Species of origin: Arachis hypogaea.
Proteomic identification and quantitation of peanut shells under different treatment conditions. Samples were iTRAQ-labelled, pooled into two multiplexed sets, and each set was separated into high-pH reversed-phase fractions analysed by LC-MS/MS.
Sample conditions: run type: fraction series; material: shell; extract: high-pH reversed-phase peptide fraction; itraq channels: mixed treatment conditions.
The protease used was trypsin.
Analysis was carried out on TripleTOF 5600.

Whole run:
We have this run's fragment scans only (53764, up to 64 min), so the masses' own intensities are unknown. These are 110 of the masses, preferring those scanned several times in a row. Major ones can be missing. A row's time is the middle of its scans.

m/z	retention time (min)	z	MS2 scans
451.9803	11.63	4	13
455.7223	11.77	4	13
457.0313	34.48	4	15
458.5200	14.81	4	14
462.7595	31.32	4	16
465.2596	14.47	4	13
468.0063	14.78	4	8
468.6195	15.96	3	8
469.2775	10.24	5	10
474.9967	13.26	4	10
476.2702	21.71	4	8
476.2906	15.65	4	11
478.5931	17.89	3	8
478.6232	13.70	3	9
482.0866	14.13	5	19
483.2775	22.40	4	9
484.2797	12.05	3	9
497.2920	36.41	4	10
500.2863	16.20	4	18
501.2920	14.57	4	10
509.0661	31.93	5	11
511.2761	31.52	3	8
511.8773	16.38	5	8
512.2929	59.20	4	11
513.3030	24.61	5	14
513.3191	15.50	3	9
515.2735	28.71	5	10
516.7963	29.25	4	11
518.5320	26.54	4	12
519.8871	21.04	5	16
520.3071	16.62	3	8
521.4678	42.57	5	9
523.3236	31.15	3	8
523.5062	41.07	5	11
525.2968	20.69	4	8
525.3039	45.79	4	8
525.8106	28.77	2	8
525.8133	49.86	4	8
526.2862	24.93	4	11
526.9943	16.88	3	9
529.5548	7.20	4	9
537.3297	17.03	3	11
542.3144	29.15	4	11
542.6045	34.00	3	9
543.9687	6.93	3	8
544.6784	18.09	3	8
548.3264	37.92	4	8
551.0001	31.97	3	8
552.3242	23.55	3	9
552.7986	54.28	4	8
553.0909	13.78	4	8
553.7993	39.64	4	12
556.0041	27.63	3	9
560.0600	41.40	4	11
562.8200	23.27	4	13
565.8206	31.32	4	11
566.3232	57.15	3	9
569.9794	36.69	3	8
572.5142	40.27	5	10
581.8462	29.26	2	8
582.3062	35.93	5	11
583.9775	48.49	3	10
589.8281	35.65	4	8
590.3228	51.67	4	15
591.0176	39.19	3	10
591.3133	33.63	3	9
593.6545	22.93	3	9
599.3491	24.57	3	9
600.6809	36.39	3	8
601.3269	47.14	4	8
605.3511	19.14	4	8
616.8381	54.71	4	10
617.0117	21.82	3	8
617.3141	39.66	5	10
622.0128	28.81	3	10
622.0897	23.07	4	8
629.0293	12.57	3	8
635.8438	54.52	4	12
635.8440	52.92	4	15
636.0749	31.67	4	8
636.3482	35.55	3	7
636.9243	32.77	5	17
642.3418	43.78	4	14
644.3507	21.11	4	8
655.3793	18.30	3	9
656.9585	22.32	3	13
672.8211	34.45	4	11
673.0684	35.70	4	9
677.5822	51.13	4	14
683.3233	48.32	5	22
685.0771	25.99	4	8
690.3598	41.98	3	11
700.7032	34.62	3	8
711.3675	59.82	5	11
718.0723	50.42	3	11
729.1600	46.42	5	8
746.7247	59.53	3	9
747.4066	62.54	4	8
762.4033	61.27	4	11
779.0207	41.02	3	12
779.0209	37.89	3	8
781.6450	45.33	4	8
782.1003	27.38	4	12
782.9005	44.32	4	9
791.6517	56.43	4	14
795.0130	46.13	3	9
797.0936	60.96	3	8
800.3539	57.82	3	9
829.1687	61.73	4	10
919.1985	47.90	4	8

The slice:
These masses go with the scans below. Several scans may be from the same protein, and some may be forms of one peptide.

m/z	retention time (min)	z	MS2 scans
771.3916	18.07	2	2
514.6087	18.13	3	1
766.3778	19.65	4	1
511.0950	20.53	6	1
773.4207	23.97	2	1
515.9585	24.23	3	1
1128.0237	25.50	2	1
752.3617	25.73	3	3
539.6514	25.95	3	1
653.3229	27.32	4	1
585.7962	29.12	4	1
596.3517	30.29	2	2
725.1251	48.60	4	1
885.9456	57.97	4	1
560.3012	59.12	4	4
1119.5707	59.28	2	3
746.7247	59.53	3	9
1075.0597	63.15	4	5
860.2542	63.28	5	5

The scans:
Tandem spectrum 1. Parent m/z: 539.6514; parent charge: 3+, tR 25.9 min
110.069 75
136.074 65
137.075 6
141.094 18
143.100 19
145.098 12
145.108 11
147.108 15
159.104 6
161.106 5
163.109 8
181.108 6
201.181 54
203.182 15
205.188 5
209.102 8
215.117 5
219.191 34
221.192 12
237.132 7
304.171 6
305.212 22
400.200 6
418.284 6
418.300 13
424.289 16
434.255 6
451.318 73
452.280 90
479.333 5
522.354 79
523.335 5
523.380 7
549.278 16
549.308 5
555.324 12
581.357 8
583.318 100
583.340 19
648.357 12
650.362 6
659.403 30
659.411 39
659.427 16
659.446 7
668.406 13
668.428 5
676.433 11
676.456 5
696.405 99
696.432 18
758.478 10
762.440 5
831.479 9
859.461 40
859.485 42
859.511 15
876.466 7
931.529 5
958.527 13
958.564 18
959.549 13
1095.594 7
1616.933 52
Ions assigned:
ion	m/z
y1	451.32
y2	522.35
y3	659.41
y4	758.48
y7(2+)	583.34
b1	452.28
b2	583.32
b3	696.41
b4	859.46
b5	958.53
b6	1095.59
a1	424.29
a2	555.32
a3	668.41
precursor	1616.93
internal HA-28	181.11
internal HA	209.10
internal VH	237.13
immonium H	110.07
immonium Y	136.07
tag ion	305.21
immonium Y iso1	137.08
Proposed peptide: [+304.2054]-FMIYVHAK[+304.2054]
Certainty: very high
From: Phospholipase D (plda2, Q2HWT8)

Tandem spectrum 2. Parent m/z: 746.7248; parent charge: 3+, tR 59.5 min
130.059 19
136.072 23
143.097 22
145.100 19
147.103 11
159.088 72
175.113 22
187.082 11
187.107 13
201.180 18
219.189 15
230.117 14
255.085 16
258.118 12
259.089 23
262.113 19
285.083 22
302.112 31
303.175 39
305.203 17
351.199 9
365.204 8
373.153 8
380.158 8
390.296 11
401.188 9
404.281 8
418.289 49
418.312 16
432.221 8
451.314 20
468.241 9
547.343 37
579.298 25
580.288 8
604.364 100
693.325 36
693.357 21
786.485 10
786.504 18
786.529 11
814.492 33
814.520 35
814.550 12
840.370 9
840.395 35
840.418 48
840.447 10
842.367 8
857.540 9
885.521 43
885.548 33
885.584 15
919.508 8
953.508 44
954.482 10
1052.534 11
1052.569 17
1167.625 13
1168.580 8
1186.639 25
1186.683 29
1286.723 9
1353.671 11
Ions assigned:
ion	m/z
y2	303.18
y3	432.22
y4	579.30
y5	693.33
y6	840.40
y8	1052.57
y10	1353.67
b1	418.29
b2	547.34
b3	604.36
b5	814.49
b6	885.55
b8	1186.64
y7-18(2+)	468.24
a1	390.30
a5	786.50
a6	857.54
internal AWD	373.15
Proposed peptide: [+304.2054]-LEGPIAWDVLFNFEQR
Certainty: very high
From: Phospholipase D (plda2, Q2HWT8)

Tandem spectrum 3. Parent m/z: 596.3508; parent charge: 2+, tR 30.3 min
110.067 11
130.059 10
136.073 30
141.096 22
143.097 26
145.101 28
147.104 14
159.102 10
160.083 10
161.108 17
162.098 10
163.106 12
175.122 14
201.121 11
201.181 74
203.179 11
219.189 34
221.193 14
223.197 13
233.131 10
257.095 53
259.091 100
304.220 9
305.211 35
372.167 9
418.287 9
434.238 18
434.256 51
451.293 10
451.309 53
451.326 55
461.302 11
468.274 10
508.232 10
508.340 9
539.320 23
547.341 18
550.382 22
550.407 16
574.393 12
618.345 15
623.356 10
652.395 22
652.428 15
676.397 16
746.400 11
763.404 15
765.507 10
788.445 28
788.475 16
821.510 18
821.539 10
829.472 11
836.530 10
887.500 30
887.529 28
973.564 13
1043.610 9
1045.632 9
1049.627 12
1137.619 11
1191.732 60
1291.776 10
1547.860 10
Ions assigned:
ion	m/z
y1	175.12
y5	618.35
y7	788.45
b2	461.30
b3	574.39
b6-17	887.50
precursor	1191.73
Proposed peptide: [+304.2054]-VGLAQMLR
Certainty: high
From: pyridoxal 5'-phosphate synthase (glutamine hydrolyzing) (Ahy_A10g051260, A0A444WX78)

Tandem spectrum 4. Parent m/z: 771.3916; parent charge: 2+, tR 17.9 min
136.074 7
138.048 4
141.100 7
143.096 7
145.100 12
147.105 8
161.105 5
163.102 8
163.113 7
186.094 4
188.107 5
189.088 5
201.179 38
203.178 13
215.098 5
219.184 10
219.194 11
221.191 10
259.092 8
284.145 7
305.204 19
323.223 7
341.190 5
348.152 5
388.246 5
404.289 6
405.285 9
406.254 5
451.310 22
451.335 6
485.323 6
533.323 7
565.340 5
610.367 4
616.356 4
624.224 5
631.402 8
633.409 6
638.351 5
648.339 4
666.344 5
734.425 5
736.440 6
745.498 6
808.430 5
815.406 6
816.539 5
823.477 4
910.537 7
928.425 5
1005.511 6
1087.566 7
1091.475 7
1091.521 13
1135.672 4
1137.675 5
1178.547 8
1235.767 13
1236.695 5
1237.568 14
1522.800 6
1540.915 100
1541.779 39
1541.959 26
Ions assigned:
ion	m/z
y1	451.31
y5	1005.51
b1	406.25
b3	666.34
b5	928.43
b6	1091.48
b3-18	648.34
a3	638.35
precursor	1541.78
immonium Y	136.07
Proposed peptide: [+304.2054]-TMEMMYK[+304.2054]
Certainty: high
From: Phospholipase D (plda2, Q2HWT8)

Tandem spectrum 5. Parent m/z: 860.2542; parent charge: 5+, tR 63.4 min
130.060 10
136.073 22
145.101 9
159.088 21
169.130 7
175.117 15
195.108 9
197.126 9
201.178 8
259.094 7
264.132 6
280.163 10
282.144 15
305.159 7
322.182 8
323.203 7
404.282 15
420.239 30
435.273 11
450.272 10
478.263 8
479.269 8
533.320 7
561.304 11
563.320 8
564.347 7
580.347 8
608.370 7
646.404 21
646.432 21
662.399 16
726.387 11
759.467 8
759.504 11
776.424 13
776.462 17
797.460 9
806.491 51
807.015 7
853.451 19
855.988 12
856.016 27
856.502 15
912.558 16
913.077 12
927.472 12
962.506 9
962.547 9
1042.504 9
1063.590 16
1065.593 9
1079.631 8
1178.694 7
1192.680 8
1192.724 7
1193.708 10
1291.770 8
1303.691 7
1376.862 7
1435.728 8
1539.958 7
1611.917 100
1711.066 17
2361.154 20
Ions assigned:
ion	m/z
y1	175.12
y2	322.18
y3	435.27
y4	563.32
y5	662.40
y6	776.42
y7	962.51
y20	2361.15
b1	420.24
b2	533.32
b3	646.40
b4	759.50
b11	1611.92
b12(2+)	855.99
b13(2+)	912.56
y2-17	305.16
b11-18(2+)	797.46
internal PPS-18	264.13
internal PPS	282.14
internal PPSPV	478.26
immonium W	159.09
Proposed peptide: [+304.2054]-DLLIPLRELEDVIIPPSPVTFAEDQETWNVQLFR
Certainty: high
From: Phospholipase D (plda2, Q2HWT8)

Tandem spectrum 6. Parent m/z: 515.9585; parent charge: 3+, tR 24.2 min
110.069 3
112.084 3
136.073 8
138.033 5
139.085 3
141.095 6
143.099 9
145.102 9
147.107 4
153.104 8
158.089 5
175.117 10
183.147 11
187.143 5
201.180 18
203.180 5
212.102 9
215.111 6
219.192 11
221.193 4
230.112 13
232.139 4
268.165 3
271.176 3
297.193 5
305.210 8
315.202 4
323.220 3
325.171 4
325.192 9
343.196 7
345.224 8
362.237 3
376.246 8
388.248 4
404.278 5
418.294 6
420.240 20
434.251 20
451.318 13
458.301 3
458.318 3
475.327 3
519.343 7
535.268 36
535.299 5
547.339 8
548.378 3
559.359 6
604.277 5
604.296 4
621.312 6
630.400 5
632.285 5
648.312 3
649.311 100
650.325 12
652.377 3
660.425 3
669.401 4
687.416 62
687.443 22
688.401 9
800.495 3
Ions assigned:
ion	m/z
y1	175.12
y2	232.14
y3	345.22
y4	458.30
y5	559.36
y6	630.40
y7	687.42
y8	800.50
b1	420.24
b2	535.27
b3	649.31
y2-17	215.11
y5-18(2+)	271.18
y7-18	669.40
b3-17	632.29
a3	621.31
internal NP	212.10
internal GAT	230.11
internal PIG	268.17
internal IGAT	343.20
Proposed peptide: [+304.2054]-DDNPIGATLIGR
Certainty: very high
From: Phospholipase D (plda2, Q2HWT8)

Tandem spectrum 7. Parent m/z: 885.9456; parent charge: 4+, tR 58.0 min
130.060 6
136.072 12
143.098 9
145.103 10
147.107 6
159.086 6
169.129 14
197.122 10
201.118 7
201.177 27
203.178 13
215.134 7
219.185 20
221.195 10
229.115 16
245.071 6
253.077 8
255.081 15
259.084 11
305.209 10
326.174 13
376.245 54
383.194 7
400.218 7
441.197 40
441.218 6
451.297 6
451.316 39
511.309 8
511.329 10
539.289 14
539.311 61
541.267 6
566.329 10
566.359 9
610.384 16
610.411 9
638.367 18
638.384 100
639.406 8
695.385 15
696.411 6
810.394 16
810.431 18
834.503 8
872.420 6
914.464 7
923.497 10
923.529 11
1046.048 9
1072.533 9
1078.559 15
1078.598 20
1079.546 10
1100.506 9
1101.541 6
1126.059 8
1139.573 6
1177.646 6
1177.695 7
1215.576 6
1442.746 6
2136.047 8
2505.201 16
Ions assigned:
ion	m/z
y1	451.32
y3	695.39
y5	923.50
y15	2136.05
y16(2+)	1126.06
b1	376.25
b2	539.31
b3	638.38
b5	834.50
b7	1078.56
b8	1177.65
b16(2+)	1046.05
b19	2505.20
a2	511.31
a3	610.38
internal VE	229.12
internal PVED	441.20
tag ion	305.21
Proposed peptide: [+304.2054]-AYVPVEDVLDGEEVDRWVEILDEDK[+304.2054]
Certainty: very high
From: Phospholipase D (plda2, Q2HWT8)

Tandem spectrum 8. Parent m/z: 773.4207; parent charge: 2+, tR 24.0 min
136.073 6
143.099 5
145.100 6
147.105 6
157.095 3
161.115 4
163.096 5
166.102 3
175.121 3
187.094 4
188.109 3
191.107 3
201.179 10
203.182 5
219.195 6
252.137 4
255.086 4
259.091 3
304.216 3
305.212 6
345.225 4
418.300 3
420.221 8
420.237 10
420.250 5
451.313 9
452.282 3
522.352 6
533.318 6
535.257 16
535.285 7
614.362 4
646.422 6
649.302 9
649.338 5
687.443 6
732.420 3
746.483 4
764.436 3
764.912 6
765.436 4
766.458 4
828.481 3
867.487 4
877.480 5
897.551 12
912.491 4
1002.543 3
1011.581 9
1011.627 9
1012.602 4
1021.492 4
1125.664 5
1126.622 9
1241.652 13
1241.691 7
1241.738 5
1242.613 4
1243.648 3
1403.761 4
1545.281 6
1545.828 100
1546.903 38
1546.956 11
The same neutral mass as scan 6, at another charge and at about the same time. Recurring here: that scan's b1, b2, b3, y1 and y3.
Ions assigned:
ion	m/z
y1	175.12
y3	345.23
y9	897.55
y10	1011.58
y11	1126.62
b1	420.24
b2	535.26
b3	649.30
precursor-18(2+)	764.44
precursor-17(2+)	764.91
tag ion	305.21
Proposed peptide: [+304.2054]-DDNPIGATLIGR
Certainty: high
From: Phospholipase D (plda2, Q2HWT8)

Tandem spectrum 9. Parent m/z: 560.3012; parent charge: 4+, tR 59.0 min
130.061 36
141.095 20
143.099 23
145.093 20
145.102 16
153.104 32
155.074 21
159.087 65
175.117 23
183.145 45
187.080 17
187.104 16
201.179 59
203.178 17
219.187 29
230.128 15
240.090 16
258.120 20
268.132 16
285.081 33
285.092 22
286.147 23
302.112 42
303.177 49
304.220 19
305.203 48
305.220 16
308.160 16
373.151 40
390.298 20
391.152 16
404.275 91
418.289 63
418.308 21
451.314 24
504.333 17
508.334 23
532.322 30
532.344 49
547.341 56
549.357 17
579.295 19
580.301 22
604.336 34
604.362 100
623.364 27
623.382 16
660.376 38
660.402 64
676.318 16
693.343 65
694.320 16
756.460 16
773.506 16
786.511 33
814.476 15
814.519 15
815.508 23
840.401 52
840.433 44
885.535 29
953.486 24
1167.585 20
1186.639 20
Same neutral mass as scan 2, in a different charge state and at about the same time. Shared peaks include scan 2's b1, b2, b3, b6, b8, y2, y4 and y6.
Ions assigned:
ion	m/z
y1	175.12
y2	303.18
y4	579.30
y5	693.34
y6	840.40
y7	953.49
y9	1167.59
b1	418.29
b2	547.34
b3	604.36
b6	885.54
b8	1186.64
y2-17	286.15
a1	390.30
internal AWD	373.15
Proposed peptide: [+304.2054]-LEGPIAWDVLFNFEQR
Certainty: very high
From: Phospholipase D (plda2, Q2HWT8)

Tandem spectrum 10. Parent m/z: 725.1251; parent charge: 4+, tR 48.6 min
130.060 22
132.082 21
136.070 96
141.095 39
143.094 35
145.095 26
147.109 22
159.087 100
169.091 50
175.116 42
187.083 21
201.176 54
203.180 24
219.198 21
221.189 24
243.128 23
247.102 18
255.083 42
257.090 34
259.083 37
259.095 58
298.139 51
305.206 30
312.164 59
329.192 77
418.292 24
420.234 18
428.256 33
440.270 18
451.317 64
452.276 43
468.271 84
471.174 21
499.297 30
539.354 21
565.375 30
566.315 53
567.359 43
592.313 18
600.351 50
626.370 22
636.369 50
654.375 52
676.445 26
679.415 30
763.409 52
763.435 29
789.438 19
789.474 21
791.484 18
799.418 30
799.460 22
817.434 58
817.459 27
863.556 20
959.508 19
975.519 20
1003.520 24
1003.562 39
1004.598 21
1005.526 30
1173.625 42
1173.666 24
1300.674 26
Ions assigned: -
Proposed peptide: unassigned
Some peaks fit a peptide that may have been co-isolated: [+304.2054]-YVSYWPAELYTAVPGR, 3+, precursor 726.04. Ions: y3 329.19, y5 499.30, y6 600.35, b3 654.38, y7 763.41, b4 817.43, b5 1003.52, y11 1173.63

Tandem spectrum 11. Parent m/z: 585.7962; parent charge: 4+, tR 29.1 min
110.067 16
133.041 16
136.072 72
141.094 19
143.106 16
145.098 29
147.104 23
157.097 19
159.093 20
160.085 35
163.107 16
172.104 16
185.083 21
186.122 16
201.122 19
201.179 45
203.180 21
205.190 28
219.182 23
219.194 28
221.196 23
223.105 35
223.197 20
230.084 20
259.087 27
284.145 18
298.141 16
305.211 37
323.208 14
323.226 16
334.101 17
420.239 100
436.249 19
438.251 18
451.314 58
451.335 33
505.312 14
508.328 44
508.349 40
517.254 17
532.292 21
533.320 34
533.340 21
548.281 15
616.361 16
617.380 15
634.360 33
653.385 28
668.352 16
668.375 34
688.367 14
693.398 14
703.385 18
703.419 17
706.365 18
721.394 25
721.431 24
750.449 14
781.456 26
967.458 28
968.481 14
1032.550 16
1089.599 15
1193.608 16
Ions assigned:
ion	m/z
y1	451.31
y2	508.35
y3	668.38
y4	781.46
b1	420.24
b2	533.32
b3	634.36
b4	721.39
b6	967.46
b3-18	616.36
b4-18	703.39
immonium C(cam)	133.04
immonium Y	136.07
tag ion	305.21
Proposed peptide: [+304.2054]-DLTSMDLSYNNLC[+57.0215]GK[+304.2054] isolated at M+1
Certainty: moderate
Other candidates: [+304.2054]-DLTSMDLSYNN[+0.9840]LC[+57.0215]GK[+304.2054], very low; [+304.2054]-DLTSMDLSYN[+0.9840]NLC[+57.0215]GK[+304.2054], very low
Either deamidation, or the instrument picked a heavier isotope.
From: Leucine-rich repeat-containing N-terminal plant-type domain-containing protein (Ahy_B03g062141, A0A444ZT34)

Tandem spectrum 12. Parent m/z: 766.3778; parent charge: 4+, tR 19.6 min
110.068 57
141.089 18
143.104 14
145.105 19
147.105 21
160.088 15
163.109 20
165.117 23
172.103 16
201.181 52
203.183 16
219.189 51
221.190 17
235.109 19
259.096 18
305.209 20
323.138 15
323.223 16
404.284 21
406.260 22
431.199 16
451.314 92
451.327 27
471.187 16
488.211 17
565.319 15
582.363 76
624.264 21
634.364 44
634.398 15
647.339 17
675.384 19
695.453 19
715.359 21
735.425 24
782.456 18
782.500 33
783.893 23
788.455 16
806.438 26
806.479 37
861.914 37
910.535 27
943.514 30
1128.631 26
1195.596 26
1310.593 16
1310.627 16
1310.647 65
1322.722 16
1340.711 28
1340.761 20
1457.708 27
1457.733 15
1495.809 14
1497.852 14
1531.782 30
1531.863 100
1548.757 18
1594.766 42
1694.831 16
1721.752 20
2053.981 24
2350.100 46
Ions assigned:
ion	m/z
y1	451.31
y2	582.36
y3	695.45
y6	910.54
y8	1128.63
y10	1340.71
b1	406.26
b3	634.36
b4	735.43
b6	943.51
b8	1195.60
b9	1310.63
b10	1457.71
b11	1594.77
b12(2+)	861.91
y10-18	1322.72
b5-18	788.46
b19-18	2350.10
internal QPN[+0.9840]F	488.21
Proposed peptide: [+304.2054]-TLDTAHHDDFHQPN[+0.9840]FAGASIMK[+304.2054]
Certainty: high
Other candidates: [+304.2054]-TLDTAHHDDFHQPNFAGASIMK[+304.2054] isolated at M+1, very low
Either deamidation, or the instrument picked a heavier isotope.
From: Phospholipase D (plda2, Q2HWT8)

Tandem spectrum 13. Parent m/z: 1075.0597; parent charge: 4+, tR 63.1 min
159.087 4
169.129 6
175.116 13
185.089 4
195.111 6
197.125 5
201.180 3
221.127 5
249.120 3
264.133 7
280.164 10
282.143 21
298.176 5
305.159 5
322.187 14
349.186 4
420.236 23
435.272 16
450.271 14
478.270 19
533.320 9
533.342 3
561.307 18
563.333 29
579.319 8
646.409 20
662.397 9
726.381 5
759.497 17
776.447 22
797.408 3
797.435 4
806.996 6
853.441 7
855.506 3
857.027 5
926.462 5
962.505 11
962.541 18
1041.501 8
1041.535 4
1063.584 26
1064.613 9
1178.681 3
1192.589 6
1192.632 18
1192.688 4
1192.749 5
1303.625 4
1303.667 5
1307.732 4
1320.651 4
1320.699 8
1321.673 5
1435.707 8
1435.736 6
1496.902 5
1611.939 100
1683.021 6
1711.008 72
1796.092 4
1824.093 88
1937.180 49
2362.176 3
Same neutral mass as scan 5, at another charge and at about the same time. The peaks in common include that scan's b4, b11, y1, y2, y3, y4, y5 and y7.
Ions assigned:
ion	m/z
y1	175.12
y2	322.19
y3	435.27
y4	563.33
y5	662.40
y6	776.45
y7	962.51
y8	1063.58
y9	1192.63
y10	1320.65
y11	1435.71
b1	420.24
b2	533.32
b3	646.41
b4	759.50
b10	1496.90
b11	1611.94
b12	1711.01
b13	1824.09
b14	1937.18
y2-17	305.16
y10-17	1303.63
a13	1796.09
internal PVT-18	280.16
internal PVT	298.18
internal PPSPV	478.27
internal PPSPVT	579.32
Proposed peptide: [+304.2054]-DLLIPLRELEDVIIPPSPVTFAEDQETWNVQLFR
Certainty: very high
From: Phospholipase D (plda2, Q2HWT8)

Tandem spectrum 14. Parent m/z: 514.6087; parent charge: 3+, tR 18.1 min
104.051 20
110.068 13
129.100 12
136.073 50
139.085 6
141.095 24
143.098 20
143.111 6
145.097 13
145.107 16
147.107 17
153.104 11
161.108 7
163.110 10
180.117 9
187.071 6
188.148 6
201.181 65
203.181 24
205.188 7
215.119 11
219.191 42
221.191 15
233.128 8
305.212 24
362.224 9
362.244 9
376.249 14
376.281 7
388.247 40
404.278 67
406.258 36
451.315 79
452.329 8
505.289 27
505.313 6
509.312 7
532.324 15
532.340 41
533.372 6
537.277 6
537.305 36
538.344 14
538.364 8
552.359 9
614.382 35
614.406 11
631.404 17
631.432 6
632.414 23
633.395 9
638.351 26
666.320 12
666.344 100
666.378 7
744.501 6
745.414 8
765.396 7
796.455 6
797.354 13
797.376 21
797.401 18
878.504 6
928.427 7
Same neutral mass as scan 4, in a different charge state and at about the same time. Shared peaks include that scan's b1, b3, b5 and y1.
Ions assigned:
ion	m/z
y1	451.32
y2	614.38
y3	745.41
b1	406.26
b2	537.31
b3	666.34
b4	797.38
b5	928.43
a2	509.31
a3	638.35
immonium M	104.05
immonium Y	136.07
tag ion	305.21
Proposed peptide: [+304.2054]-TMEMMYK[+304.2054]
Certainty: very high
From: Phospholipase D (plda2, Q2HWT8)

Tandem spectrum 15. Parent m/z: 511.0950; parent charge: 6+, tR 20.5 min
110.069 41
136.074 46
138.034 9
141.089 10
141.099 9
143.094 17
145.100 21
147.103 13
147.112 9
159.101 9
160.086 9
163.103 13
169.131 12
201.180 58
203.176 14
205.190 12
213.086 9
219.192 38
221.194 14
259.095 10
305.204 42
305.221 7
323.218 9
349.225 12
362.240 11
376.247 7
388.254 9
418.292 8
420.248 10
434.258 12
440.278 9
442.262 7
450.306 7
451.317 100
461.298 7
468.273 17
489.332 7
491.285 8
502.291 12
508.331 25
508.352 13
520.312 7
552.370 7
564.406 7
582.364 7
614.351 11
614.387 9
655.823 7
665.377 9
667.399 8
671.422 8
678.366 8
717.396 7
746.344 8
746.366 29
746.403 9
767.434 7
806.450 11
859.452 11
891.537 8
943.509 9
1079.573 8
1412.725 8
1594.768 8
Relative to scan 12, this peptide measures about 0.96 Da lighter. The peaks in common include that scan's b6, b11, y1 and y2.
Ions assigned:
ion	m/z
y1	451.32
y2	582.36
y7(2+)	491.29
b5	806.45
b6	943.51
b9(2+)	655.82
b11	1594.77
b4-18	717.40
immonium H	110.07
Proposed peptide: [+304.2054]-TLDTAHHDDFHQPNFAGASIMK[+304.2054]
Certainty: high
From: Phospholipase D (plda2, Q2HWT8)

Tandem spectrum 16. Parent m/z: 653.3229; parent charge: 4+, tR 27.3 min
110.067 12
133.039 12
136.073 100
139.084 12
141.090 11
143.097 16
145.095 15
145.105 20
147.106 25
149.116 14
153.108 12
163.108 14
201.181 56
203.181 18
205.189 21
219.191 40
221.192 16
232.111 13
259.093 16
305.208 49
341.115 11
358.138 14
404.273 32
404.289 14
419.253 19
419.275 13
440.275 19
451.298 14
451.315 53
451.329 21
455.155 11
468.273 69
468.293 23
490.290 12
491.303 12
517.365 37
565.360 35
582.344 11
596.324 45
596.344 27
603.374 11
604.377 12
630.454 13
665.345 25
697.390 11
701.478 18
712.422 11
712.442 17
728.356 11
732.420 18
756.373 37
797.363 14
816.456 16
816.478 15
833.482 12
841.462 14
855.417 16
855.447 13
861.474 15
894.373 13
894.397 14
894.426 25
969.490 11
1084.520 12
Ions assigned:
ion	m/z
y1	451.32
y2	565.36
y3	712.42
y4	841.46
b1	468.27
b2	596.34
b3	756.37
b4	855.45
b5	969.49
b6	1084.52
a1	440.28
a3	728.36
internal NDQ	358.14
immonium Y	136.07
Proposed peptide: [+304.2054]-YQC[+57.0215]VNDQNLMAQEFNK[+304.2054]
Certainty: very high
From: GDSL esterase/lipase (Ahy_A10g050466, A0A445B9I7)

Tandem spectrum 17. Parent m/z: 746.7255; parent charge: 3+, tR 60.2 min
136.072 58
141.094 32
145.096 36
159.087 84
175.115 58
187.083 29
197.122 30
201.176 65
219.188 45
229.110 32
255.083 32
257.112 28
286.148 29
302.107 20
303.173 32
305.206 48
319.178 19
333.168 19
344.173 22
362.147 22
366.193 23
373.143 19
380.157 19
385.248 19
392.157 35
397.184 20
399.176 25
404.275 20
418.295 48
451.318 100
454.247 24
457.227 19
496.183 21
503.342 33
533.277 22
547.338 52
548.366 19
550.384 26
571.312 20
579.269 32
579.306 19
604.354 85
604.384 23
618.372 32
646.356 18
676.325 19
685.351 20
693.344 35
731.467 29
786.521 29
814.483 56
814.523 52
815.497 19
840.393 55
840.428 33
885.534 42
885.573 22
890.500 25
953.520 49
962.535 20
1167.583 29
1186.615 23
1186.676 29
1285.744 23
The same precursor as scan 2. Recurring here: that scan's b1, b2, b3, b5, b6, y2 and y6.
Ions assigned:
ion	m/z
y2	303.17
y5	693.34
y6	840.39
y9	1167.58
b1	418.30
b2	547.34
b3	604.35
b5	814.48
b6	885.53
y2-17	286.15
Proposed peptide: [+304.2054]-LEGPIAWDVLFNFEQR
Certainty: very high
From: Phospholipase D (plda2, Q2HWT8)

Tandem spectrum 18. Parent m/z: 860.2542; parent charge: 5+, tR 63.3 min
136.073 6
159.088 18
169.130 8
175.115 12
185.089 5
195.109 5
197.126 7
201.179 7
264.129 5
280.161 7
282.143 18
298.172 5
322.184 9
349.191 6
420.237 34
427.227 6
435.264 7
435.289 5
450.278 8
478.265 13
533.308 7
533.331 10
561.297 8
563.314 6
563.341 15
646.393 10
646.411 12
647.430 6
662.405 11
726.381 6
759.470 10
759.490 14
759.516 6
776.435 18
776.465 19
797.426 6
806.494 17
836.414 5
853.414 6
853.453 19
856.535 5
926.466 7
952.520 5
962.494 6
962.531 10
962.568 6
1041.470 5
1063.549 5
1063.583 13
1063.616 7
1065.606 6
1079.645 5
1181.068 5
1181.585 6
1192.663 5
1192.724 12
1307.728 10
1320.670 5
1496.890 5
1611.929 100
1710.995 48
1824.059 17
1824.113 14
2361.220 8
Same precursor as scan 5 and at about the same time. Recurring here: that scan's b2, b3, b4, b11, y2, y3, y5 and y6.
Ions assigned:
ion	m/z
y2	322.18
y3	435.26
y4	563.34
y5	662.41
y6	776.44
y7	962.53
y8	1063.58
y10	1320.67
y20(2+)	1181.07
b1	420.24
b2	533.33
b3	646.41
b4	759.49
b5	856.54
b10	1496.89
b11	1611.93
b12	1711.00
b13	1824.06
internal PPS	282.14
internal PPSPV	478.27
Proposed peptide: [+304.2054]-DLLIPLRELEDVIIPPSPVTFAEDQETWNVQLFR
Certainty: very high
From: Phospholipase D (plda2, Q2HWT8)

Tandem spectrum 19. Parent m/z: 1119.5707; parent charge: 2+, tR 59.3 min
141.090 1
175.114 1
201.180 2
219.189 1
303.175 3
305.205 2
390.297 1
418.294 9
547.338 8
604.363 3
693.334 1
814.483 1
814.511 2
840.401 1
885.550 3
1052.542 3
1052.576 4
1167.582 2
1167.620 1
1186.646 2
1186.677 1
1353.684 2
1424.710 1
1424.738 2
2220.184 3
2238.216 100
Same neutral mass as scan 2, at another charge and at about the same time. Recurring here: scan 2's b2, b3, b6, b8, y2, y5, y6 and y10.
Ions assigned:
ion	m/z
y2	303.18
y5	693.33
y6	840.40
y8	1052.54
y9	1167.58
y10	1353.68
y11	1424.71
b1	418.29
b2	547.34
b3	604.36
b5	814.51
b6	885.55
b8	1186.65
a1	390.30
Proposed peptide: [+304.2054]-LEGPIAWDVLFNFEQR
Certainty: very high
From: Phospholipase D (plda2, Q2HWT8)

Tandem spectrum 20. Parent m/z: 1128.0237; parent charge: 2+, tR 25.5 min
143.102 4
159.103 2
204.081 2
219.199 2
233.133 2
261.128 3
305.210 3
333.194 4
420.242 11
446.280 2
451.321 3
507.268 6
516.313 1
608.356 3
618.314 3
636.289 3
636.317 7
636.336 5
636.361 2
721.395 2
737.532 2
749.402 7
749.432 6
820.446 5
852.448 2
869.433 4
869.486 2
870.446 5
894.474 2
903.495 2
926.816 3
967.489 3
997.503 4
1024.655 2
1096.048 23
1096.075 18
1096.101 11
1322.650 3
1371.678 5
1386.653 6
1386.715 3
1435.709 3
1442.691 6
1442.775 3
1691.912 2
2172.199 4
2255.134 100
Ions assigned:
ion	m/z
y3	333.19
y4	446.28
y8	997.50
b1	420.24
b2	507.27
b3	636.32
b4	749.40
b5	820.45
b6	967.49
b10	1386.65
y12-64	1371.68
b3-18	618.31
Proposed peptide: [+304.2054]-DSEIAM[+15.9949]GAYQPYYLSAR
Certainty: very high
From: Phospholipase D (plda2, Q2HWT8)

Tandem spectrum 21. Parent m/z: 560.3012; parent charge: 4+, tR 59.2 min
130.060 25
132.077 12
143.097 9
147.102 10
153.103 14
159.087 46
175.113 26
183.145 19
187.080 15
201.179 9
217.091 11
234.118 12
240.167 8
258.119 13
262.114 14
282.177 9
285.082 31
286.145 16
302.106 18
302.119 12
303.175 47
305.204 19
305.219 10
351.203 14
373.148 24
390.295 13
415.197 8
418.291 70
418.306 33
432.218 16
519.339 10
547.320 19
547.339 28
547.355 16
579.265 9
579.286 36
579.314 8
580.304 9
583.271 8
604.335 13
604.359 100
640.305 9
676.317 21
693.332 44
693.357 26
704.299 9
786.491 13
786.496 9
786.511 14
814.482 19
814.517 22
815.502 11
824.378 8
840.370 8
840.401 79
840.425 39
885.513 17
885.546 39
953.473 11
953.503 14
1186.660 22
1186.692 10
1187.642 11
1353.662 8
Same precursor as scan 9 and at about the same time. Shared peaks include that scan's b3, b6, b8, y2, y4, y5, y6 and y7.
Ions assigned:
ion	m/z
y2	303.18
y3	432.22
y4	579.29
y5	693.33
y6	840.40
y7	953.47
y10	1353.66
b1	418.29
b2	547.34
b3	604.36
b5	814.48
b6	885.55
b8	1186.66
y3-17	415.20
y5-17	676.32
a1	390.30
a2	519.34
a5	786.50
internal AWD	373.15
Proposed peptide: [+304.2054]-LEGPIAWDVLFNFEQR
Certainty: very high
From: Phospholipase D (plda2, Q2HWT8)

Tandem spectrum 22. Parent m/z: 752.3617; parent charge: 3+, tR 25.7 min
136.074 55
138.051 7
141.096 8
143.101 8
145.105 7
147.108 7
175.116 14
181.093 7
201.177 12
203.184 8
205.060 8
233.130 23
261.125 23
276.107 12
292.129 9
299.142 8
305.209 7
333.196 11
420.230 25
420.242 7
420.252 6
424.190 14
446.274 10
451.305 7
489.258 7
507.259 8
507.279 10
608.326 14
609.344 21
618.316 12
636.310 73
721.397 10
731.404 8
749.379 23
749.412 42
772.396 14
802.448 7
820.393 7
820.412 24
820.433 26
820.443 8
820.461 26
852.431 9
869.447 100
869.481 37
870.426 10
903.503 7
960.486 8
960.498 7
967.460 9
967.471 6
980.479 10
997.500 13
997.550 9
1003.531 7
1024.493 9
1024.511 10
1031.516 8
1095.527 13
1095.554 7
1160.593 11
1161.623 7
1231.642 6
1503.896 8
Same neutral mass as scan 20, at another charge and at about the same time. Recurring here: that scan's b1, b2, b3, b4, b5, b6, y4 and y8.
Ions assigned:
ion	m/z
y1	175.12
y4	446.27
y5	609.34
y6	772.40
y7	869.45
y8	997.50
y9	1160.59
b1	420.24
b2	507.28
b3	636.31
b4	749.41
b5	820.43
b6	967.47
b7	1024.49
b8	1095.53
y7-17	852.43
y8-17	980.48
b2-18	489.26
b3-18	618.32
b7-64	960.50
a3	608.33
internal PY-28	233.13
internal PY	261.13
internal YQ	292.13
internal PYY	424.19
immonium Y	136.07
Proposed peptide: [+304.2054]-DSEIAM[+15.9949]GAYQPYYLSAR
Certainty: very high
From: Phospholipase D (plda2, Q2HWT8)

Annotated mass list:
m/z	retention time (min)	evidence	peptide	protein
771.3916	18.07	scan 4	[+304.2054]-TMEMMYK[+304.2054]	plda2
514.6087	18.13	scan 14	[+304.2054]-TMEMMYK[+304.2054]	plda2
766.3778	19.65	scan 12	[+304.2054]-TLDTAHHDDFHQPN[+0.9840]FAGASIMK[+304.2054]	plda2
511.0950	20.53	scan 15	[+304.2054]-TLDTAHHDDFHQPNFAGASIMK[+304.2054]	plda2
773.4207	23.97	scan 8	[+304.2054]-DDNPIGATLIGR	plda2
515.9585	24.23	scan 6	[+304.2054]-DDNPIGATLIGR	plda2
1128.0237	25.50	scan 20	[+304.2054]-DSEIAM[+15.9949]GAYQPYYLSAR	plda2
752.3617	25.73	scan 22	[+304.2054]-DSEIAM[+15.9949]GAYQPYYLSAR	plda2
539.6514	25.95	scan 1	[+304.2054]-FMIYVHAK[+304.2054]	plda2
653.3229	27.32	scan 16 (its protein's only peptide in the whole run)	[+304.2054]-YQC[+57.0215]VNDQNLMAQEFNK[+304.2054]	GDSL esterase/lipase (A0A445B9I7) (rests on one peptide)
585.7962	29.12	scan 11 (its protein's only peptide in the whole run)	[+304.2054]-DLTSMDLSYNNLC[+57.0215]GK[+304.2054] isolated at M+1 (uncertain)	Leucine-rich repeat-containing N-terminal plant-type domain-containing protein (A0A444ZT34) (rests on one peptide)
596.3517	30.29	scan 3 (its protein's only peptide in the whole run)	[+304.2054]-VGLAQMLR	pyridoxal 5'-phosphate synthase (glutamine hydrolyzing) (A0A444WX78) (rests on one peptide)
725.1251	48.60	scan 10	unassigned	-
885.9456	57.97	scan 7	[+304.2054]-AYVPVEDVLDGEEVDRWVEILDEDK[+304.2054]	plda2
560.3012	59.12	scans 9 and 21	[+304.2054]-LEGPIAWDVLFNFEQR	plda2
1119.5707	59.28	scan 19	[+304.2054]-LEGPIAWDVLFNFEQR	plda2
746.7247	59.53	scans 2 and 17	[+304.2054]-LEGPIAWDVLFNFEQR	plda2
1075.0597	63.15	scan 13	[+304.2054]-DLLIPLRELEDVIIPPSPVTFAEDQETWNVQLFR	plda2
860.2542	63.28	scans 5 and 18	[+304.2054]-DLLIPLRELEDVIIPPSPVTFAEDQETWNVQLFR	plda2

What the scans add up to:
- Scans 1, 2, 4, 5, 6, 7, 8, 9, 12, 13, 14, 15, 17, 18, 19, 20, 21 and 22: 8 peptides of Phospholipase D (plda2, Q2HWT8). These scans cover residues 95-131, 374-395, 409-424, 432-465, 591-597, 653-660 and 686-702 of its 807 residues.